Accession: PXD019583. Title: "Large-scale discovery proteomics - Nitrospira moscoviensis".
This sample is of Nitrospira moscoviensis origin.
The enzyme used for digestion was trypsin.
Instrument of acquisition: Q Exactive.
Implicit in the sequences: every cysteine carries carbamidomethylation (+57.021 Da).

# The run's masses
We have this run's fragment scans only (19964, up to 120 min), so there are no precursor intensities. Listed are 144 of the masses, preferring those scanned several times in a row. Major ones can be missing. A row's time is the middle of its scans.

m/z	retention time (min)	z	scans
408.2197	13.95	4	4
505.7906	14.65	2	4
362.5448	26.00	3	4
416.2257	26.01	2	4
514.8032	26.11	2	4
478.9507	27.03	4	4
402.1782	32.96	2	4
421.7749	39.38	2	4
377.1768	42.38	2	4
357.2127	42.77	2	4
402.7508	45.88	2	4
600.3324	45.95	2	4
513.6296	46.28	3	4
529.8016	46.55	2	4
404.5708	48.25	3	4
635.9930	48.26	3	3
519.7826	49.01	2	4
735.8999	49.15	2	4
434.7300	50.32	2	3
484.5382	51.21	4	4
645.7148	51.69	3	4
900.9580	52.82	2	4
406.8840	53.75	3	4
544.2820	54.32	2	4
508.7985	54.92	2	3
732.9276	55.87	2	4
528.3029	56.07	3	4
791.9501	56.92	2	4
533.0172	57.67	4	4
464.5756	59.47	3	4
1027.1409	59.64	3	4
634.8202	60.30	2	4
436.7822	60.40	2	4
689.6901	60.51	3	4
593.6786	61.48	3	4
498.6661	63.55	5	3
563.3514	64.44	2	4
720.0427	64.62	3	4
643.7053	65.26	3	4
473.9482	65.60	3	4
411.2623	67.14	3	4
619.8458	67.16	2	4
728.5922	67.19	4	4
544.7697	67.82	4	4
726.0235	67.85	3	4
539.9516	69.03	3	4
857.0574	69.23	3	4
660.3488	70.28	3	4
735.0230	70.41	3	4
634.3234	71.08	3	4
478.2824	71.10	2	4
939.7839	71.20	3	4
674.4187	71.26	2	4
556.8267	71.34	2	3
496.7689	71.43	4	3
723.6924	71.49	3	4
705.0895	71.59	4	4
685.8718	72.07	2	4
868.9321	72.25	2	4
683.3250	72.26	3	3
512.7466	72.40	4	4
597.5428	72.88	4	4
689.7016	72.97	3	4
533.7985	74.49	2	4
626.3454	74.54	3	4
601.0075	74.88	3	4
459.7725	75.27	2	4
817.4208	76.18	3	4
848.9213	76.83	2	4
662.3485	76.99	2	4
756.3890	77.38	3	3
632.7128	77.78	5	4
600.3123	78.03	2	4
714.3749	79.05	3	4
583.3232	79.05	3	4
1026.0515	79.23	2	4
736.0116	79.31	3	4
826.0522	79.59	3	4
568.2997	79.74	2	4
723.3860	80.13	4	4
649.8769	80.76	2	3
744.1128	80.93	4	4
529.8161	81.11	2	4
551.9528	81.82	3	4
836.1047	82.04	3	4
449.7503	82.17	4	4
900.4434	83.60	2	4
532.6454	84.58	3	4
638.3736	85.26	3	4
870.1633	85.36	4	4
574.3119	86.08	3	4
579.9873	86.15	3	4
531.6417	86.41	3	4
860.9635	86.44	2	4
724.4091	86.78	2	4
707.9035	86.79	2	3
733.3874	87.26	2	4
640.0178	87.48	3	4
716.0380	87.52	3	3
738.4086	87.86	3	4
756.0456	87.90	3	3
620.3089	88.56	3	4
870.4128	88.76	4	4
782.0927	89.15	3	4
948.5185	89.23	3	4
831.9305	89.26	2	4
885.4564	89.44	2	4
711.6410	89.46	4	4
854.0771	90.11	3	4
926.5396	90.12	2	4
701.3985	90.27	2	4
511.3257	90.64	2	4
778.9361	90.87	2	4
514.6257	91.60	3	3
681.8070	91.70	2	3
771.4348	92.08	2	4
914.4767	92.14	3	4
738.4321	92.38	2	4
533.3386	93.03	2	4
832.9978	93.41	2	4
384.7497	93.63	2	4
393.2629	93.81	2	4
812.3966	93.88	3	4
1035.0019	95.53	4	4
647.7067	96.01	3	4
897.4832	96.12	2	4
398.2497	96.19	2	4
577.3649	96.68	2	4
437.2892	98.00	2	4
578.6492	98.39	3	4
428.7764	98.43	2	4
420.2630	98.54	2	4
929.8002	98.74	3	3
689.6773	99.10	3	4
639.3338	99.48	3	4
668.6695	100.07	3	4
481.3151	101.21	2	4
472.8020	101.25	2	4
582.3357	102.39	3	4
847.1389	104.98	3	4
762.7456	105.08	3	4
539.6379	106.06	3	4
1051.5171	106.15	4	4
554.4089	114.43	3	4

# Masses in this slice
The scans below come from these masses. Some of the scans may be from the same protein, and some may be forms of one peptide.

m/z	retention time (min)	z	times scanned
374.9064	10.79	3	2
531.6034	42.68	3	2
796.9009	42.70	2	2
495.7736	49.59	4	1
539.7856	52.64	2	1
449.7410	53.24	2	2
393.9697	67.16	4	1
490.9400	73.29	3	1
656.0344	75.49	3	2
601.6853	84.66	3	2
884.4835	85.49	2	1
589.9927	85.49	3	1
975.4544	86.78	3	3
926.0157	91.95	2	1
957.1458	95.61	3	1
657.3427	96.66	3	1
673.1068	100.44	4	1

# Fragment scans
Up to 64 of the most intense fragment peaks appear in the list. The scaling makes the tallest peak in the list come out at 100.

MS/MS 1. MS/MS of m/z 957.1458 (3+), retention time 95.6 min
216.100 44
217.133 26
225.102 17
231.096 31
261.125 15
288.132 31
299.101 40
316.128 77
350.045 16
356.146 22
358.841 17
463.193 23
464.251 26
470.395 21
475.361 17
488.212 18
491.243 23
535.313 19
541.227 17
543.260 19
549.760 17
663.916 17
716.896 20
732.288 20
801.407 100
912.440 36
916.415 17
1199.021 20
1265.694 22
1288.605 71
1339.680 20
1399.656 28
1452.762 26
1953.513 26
Interpretation: WEFATAVAGHVLGIQPFDQPNVQESK selected as M+1 [90%]
Peak annotations: y7 801.407, b2 316.128, y11 1288.605, y8-NH3 912.440, a2 288.132, y12-NH3 1399.656, b14 1452.762, y4 491.243, b3 463.193, b13 1339.680, internal-QPFD 488.212

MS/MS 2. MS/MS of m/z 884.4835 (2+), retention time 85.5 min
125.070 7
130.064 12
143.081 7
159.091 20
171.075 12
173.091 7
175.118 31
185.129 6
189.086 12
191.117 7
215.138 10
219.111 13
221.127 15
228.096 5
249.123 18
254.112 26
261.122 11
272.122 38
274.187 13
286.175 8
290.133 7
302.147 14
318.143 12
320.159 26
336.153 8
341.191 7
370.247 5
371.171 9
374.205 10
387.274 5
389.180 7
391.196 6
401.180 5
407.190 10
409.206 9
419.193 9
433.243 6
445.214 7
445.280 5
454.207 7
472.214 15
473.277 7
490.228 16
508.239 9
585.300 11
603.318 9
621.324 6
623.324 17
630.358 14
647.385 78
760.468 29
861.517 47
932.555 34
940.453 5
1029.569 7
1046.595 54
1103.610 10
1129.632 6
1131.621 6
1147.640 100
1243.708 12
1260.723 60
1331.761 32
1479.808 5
Interpretation: TSTFALTNATLPYIVR [99%]
Peak annotations: y10 1147.640, y5 647.385, y11 1260.723, y9 1046.595, y7 861.517, b3-H2O 272.122, y8 932.555, y12 1331.761, y1 175.118, y6 760.468, internal-TFA 320.159, internal-TF 249.123, b5-H2O 490.228, internal-TF-CO 221.127, y5-NH3 630.358, internal-TFA-H2O 302.147, y2 274.187, internal-FA 219.111, b2 189.086, y11-NH3 1243.708, b2-H2O 171.075, internal-STF-H2O 318.143, internal-PY 261.122, internal-LPY 374.205, internal-STFA 407.190, internal-LT 215.138, b4-H2O 419.193, b6-H2O 603.318, b5 508.239, internal-ALT 286.175, internal-STF 336.153, internal-FA-CO 191.117, y9-NH3 1029.569, b3 290.133, internal-AT 173.091, internal-PYIV 473.277, internal-TFAL 433.243, internal-AL 185.129, y10-H2O 1129.632, b6 621.324, y3 387.274, y3-NH3 370.247

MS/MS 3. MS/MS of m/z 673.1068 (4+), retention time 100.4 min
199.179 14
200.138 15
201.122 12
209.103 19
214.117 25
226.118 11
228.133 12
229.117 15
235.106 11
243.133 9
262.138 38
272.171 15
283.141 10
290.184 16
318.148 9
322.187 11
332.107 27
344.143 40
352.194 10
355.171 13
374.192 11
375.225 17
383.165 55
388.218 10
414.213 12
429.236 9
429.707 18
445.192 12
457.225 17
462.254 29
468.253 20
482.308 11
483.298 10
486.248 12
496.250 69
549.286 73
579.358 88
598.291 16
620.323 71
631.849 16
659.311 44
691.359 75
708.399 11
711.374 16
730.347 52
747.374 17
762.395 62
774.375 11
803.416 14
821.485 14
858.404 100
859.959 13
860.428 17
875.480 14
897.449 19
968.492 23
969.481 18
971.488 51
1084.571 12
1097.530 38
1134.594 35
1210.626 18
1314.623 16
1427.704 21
Interpretation: SSAHIYAQIIDDIKGTTLAAASSLDK [99%]
Peak annotations: b8 858.404, y7 691.359, y5 549.286, y6 620.323, b5 496.250, y8 762.395, b4 383.165, b7 730.347, b9 971.488, b6 659.311, internal-IDD 344.143, y2 262.138, y12 1134.594, y4 462.254, internal-AAA 214.117, b13 1427.704, a5 468.253, internal-AH 209.103, b8++ 429.707, y3 375.225, internal-IIDD 457.225, y13++ 631.849, b12 1314.623, internal-ID 229.117, y16++ 803.416, y9 875.480, a4 355.171, y17++ 859.959, internal-SL 201.122, b9++ 486.248, b10 1084.571, internal-HIY 414.213, internal-YA 235.106, internal-AHI 322.187, internal-KGTT 388.218, y9-H2O++ 429.236

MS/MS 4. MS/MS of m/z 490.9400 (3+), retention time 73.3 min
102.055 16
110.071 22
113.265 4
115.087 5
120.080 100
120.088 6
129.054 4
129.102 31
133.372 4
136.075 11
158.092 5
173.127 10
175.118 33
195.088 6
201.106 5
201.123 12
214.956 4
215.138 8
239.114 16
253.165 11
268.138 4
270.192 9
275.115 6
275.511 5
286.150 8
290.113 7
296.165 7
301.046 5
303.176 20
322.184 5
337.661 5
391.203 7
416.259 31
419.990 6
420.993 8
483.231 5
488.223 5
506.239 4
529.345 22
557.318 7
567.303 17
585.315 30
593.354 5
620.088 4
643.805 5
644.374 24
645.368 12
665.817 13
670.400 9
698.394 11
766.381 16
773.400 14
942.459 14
Interpretation: IRPMSLEDLLQR [99%]
Peak annotations: y1 175.118, y3 416.259, b5 585.315, y5 644.374, y4 529.345, y2 303.176, b5-H2O 567.303, Imm-E 102.055, y6 773.400, b8 942.459, b2-NH3 253.165, b6 698.394, a6 670.400, b2 270.192, y2-NH3 286.150, a5 557.318, y1-NH3 158.092

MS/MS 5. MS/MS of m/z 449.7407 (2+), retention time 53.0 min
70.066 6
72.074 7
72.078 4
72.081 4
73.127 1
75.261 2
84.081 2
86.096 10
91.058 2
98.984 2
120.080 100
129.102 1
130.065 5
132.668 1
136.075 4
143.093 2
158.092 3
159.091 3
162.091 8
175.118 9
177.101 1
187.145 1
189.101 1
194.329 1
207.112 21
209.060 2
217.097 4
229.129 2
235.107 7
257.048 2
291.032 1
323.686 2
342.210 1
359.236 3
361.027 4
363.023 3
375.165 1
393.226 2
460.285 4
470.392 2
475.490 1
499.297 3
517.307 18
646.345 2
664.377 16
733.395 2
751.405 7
Interpretation: FSFGTLAR [99%]
Peak annotations: Imm-F 120.080, a2 207.112, y5 517.307, y6 664.377, Imm-L/I 86.096, y1 175.118, y7 751.405, b2 235.107, y4 460.285, b2-H2O 217.097, y3 359.236, y1-NH3 158.092, y5-H2O 499.297, y2-NH3 229.129, y7-H2O 733.395, y6-H2O++ 323.686, y3-NH3 342.210

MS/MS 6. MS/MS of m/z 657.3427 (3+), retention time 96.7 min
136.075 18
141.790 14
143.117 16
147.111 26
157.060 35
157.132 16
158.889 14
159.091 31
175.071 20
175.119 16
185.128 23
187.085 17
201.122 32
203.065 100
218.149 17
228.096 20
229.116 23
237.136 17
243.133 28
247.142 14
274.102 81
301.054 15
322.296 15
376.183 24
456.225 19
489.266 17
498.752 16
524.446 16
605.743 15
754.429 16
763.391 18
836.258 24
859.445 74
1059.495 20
Interpretation: SDALEVFLVHPGGPFWAK [90%]
Peak annotations: b2 203.065, b3 274.102, y8 859.445, y2-NH3 201.122, Imm-W 159.091, internal-LE 243.133, y1 147.111, internal-EVF 376.183, internal-EV 229.116, internal-AL 185.128, a2 175.071, internal-LEVF 489.266, y2 218.149, internal-AL-CO 157.132, y9++ 498.752, internal-VF 247.142

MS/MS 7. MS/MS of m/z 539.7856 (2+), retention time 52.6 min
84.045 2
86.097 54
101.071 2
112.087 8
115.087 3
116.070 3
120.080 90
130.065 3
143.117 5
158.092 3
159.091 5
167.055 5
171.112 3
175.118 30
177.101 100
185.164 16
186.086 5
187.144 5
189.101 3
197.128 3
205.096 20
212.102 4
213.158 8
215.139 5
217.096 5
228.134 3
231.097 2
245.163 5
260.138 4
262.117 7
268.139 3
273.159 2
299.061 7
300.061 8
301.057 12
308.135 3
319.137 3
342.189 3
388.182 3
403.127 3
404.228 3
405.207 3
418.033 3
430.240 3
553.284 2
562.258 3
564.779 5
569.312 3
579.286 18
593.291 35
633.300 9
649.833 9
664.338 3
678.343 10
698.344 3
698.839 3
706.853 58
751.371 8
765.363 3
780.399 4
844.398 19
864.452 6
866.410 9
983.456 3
Interpretation: VITWPGSYR [98%]
Peak annotations: Imm-L/I 86.097, y1 175.118, y5 579.286, a2 185.164, y7 866.410, Imm-R-NH3 112.087, b2 213.158, Imm-W 159.091, y5-NH3 562.258, y1-NH3 158.092, y6 765.363

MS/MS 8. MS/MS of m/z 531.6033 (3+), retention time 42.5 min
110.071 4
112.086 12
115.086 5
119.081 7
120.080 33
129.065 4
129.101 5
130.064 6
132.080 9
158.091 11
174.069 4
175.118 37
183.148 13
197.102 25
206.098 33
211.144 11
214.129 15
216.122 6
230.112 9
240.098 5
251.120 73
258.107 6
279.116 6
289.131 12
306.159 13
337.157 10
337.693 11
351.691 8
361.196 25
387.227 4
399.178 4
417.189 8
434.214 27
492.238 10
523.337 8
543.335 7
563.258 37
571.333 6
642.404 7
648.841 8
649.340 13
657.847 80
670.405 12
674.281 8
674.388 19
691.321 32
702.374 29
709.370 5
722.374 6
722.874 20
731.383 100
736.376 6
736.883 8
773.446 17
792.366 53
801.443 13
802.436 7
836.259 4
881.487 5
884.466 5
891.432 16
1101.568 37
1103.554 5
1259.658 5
Interpretation: MFGRPIVTQEQMR [99%]
Peak annotations: y12++ 731.383, y11++ 657.847, a2 251.120, y6 792.366, y9 1101.568, y4 563.258, y1 175.118, Imm-F 120.080, y5 691.321, b6 702.374, y3 434.214, internal-FGR 361.196, y12-NH3++ 722.874, a7 773.446, y7 891.432, internal-GR 214.129, b7 801.443, y2 306.159, y11-NH3++ 649.340, internal-PI-CO 183.148, y2-NH3 289.131, Imm-R-NH3 112.086, internal-PI 211.144, y1-NH3 158.091, y5-H2O++ 337.157, b4 492.238, internal-TQ 230.112, b6++ 351.691, y3-NH3 417.189, y11-H2O++ 648.841, y12-H2O++ 722.374, b2 279.116, internal-QE 258.107, internal-QE-H2O 240.098

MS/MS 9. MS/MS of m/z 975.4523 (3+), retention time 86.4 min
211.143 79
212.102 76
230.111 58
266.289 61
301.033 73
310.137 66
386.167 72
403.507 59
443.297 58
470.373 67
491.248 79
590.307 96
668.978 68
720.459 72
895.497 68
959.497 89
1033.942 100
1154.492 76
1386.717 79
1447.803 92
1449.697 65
Interpretation: none found

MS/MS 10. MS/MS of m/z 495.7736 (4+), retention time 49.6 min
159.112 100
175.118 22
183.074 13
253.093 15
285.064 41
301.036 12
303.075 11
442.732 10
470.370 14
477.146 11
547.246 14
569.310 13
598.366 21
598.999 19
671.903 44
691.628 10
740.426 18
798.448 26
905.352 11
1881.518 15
Interpretation: SVAQDHFATARPVIQALR [60%]; or something else [40%]
Peak annotations: a2 159.112, y12++ 671.903, y1 175.118, y11++ 598.366, y13++ 740.426, internal-DH 253.093

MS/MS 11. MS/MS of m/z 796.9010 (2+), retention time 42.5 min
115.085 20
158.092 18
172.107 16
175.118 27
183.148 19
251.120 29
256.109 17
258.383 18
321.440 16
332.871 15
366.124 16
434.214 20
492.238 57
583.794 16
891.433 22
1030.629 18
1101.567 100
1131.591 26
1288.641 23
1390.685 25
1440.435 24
The same neutral mass as scan 8, at another charge and at about the same time. Recurring here: scan 8's b4, y1, y3, y7 and y9.
Interpretation: MFGRPIVTQEQMR [90%]
Peak annotations: y9 1101.567, b4 492.238, a2 251.120, y1 175.118, y7 891.433, y3 434.214, y1-NH3 158.092

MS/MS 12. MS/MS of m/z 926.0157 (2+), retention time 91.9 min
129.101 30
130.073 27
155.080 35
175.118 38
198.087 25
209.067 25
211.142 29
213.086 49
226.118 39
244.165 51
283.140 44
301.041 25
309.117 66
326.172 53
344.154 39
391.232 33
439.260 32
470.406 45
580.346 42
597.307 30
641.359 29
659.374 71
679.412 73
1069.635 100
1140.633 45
Interpretation: QSQPDLLPGQALLVFPK [65%]; or something else [35%]
Peak annotations: y10 1069.635, internal-PDL 326.172, y2 244.165, internal-PGQ 283.140, internal-PGQALL 580.346, b3 344.154, y3 391.232, y1-H2O 129.101, b2-H2O 198.087

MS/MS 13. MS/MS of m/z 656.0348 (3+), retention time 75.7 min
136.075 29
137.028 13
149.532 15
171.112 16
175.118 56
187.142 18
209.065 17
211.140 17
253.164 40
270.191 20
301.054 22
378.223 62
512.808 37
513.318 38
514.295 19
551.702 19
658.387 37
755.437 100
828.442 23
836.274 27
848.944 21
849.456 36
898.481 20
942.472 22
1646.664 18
Compared with scan 4, the neutral mass is about 495.28 Da heavier. Recurring here: that scan's b2, b8 and y1.
Interpretation: IRPMSLEDLLQREPIR [90%]
Peak annotations: y1 175.118, b2-NH3 253.164, y8++ 512.808, b8 942.472, y14++ 848.944, b2 270.191, y4 514.295

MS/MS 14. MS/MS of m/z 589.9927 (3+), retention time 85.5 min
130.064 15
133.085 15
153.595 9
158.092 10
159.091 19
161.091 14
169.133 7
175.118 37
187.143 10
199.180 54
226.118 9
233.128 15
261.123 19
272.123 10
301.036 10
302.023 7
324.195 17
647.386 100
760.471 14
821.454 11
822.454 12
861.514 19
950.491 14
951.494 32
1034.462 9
The same neutral mass as scan 2, at another charge and at about the same time. Recurring here: that scan's y1, y5, y6 and y7.
Interpretation: TSTFALTNATLPYIVR [90%]
Peak annotations: y5 647.386, y1 175.118, y7 861.514, internal-PY 261.123, y5++ 324.195, internal-PY-CO 233.128, a2 161.091, y6 760.471, b3-H2O 272.123, y1-NH3 158.092

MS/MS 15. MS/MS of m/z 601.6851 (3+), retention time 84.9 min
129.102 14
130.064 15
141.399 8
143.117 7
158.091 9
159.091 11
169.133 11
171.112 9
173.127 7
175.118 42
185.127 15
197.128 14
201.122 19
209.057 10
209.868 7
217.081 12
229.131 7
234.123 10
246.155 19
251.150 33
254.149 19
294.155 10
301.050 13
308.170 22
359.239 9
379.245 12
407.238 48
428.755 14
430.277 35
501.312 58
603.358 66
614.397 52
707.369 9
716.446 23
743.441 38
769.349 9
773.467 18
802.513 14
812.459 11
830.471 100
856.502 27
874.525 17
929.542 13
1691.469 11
Interpretation: IHGVPVIGTVSEIAALAR [99%]
Peak annotations: y8 830.471, b6 603.358, y5 501.312, y6 614.397, b4 407.238, y1 175.118, y7 743.441, y4 430.277, b2 251.150, b9-H2O 856.502, b7 716.446, b3 308.170, internal-GVP 254.149, internal-TV 201.122, y2 246.155, b8 773.467, b9 874.525, internal-IA 185.127, b9-H2O++ 428.755, internal-VP 197.128, y9 929.542, internal-SE 217.081, a4 379.245, internal-VP-CO 169.133, y8-H2O 812.459, internal-HGV 294.155, y1-NH3 158.091, internal-IG 171.112, y3 359.239, internal-IG-CO 143.117, internal-TV-CO 173.127, y2-NH3 229.131

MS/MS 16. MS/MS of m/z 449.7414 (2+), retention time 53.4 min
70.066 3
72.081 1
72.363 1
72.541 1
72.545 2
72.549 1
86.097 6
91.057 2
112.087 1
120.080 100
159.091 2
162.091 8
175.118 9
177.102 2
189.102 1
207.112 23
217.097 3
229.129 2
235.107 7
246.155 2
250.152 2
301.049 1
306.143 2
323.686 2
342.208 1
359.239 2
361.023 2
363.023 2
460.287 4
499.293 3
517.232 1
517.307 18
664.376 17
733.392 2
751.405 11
The same precursor as scan 5 and at about the same time. The peaks in common include scan 5's b2, y1, y3, y4, y5, y6 and y7.
Interpretation: FSFGTLAR [99%]
Peak annotations: Imm-F 120.080, a2 207.112, y5 517.307, y6 664.376, y7 751.405, y1 175.118, b2 235.107, Imm-L/I 86.097, y4 460.287, b2-H2O 217.097, y5-H2O 499.293, internal-FGT 306.143, y2-NH3 229.129, y3 359.239, y6-H2O++ 323.686, y2 246.155, y5-H2O++ 250.152, y7-H2O 733.392, Imm-R-NH3 112.087, y3-NH3 342.208

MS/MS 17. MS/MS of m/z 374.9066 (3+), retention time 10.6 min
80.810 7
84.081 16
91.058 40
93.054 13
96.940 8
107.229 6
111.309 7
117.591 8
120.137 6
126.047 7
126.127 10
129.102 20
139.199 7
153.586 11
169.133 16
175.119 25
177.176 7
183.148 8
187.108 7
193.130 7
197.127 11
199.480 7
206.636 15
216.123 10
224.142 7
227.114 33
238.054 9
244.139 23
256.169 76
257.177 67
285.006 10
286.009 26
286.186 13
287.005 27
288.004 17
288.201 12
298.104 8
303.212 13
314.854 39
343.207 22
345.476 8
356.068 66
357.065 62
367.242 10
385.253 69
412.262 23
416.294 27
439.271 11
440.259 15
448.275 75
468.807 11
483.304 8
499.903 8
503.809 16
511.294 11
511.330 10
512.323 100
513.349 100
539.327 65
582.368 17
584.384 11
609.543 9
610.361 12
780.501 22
Interpretation: VSRPVAPIRK [99%]
Peak annotations: y9++ 512.323, y4 513.349, y4++ 257.177, b5 539.327, y3 416.294, a4 412.262, b3 343.207, y7 780.501, y1-H2O 129.102, a6 582.368, y9-NH3++ 503.809, Imm-K-NH3 84.081, b4 440.259, y2 303.212, y2-NH3 286.186, b6 610.361, y8++ 468.807, y5 584.384, a5 511.330, internal-PIR 367.242, b2 187.108

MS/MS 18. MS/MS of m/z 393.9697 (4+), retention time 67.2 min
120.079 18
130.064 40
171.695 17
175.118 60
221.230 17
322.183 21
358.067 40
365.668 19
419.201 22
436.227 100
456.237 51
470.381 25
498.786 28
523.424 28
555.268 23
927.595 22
Interpretation: RPWDKIDIINFR [60%]; or RPWDKLDIINFR [30%]
The sequence fits with Ile and with Leu.
Peak annotations for the first candidate: y3 436.227, y1 175.118, b7++ 456.237, b4 555.268, y3-NH3 419.201, y2 322.183, Imm-F 120.079

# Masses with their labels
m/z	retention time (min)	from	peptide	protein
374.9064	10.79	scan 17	VSRPVAPIRK	Uncharacterized protein (A0A0K2GA63)
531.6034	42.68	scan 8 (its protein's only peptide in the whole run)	MFGRPIVTQEQMR	hpt (rests on one peptide)
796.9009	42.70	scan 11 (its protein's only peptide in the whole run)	MFGRPIVTQEQMR	hpt (rests on one peptide)
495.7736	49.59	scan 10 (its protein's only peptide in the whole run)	SVAQDHFATARPVIQALR (uncertain)	Putative Tn7-like transposition protein C (A0A0K2GI82), if the peptide is right (rests on one peptide)
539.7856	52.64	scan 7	VITWPGSYR	IDH
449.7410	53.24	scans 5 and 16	FSFGTLAR	Glucose-6-phosphate isomerase (A0A0K2G769)
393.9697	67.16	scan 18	RPWDKIDIINFR (I or L uncertain)	IDH
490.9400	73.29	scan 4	IRPMSLEDLLQR	epsC
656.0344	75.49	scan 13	IRPMSLEDLLQREPIR	epsC
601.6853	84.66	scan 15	IHGVPVIGTVSEIAALAR	epsC
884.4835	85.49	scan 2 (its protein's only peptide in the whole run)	TSTFALTNATLPYIVR	ald (rests on one peptide)
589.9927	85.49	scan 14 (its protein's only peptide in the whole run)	TSTFALTNATLPYIVR	ald (rests on one peptide)
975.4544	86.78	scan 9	unknown	-
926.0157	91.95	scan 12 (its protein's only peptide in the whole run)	QSQPDLLPGQALLVFPK (uncertain)	rnpA, if the peptide is right (rests on one peptide)
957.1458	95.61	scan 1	WEFATAVAGHVLGIQPFDQPNVQESK selected as M+1	Glucose-6-phosphate isomerase (A0A0K2G769)
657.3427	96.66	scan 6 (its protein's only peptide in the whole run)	SDALEVFLVHPGGPFWAK	Phosphohydrolase (A0A0K2GBV8) (rests on one peptide)
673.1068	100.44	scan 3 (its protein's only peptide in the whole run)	SSAHIYAQIIDDIKGTTLAAASSLDK	rplR (rests on one peptide)

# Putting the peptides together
- Scans 1, 5 and 16: 2 peptides of Glucose-6-phosphate isomerase (NITMOv2_0275, A0A0K2G769). These scans cover residues 359-384 and 499-506 of its 564 residues.
- Scans 4, 13 and 15: 3 peptides of Putative polysaccharide biosynthesis protein EpsC (epsC, A0A0K2GFY8). These scans cover residues 203-220 and 272-287 of its 633 residues.
- Scans 7 and 18: 2 peptides of Isocitrate dehydrogenase [NAD] catalytic subunit 5, mitochondrial (IDH, A0A0K2GFJ5). These scans cover residues 107-118 and 142-150 of its 337 residues.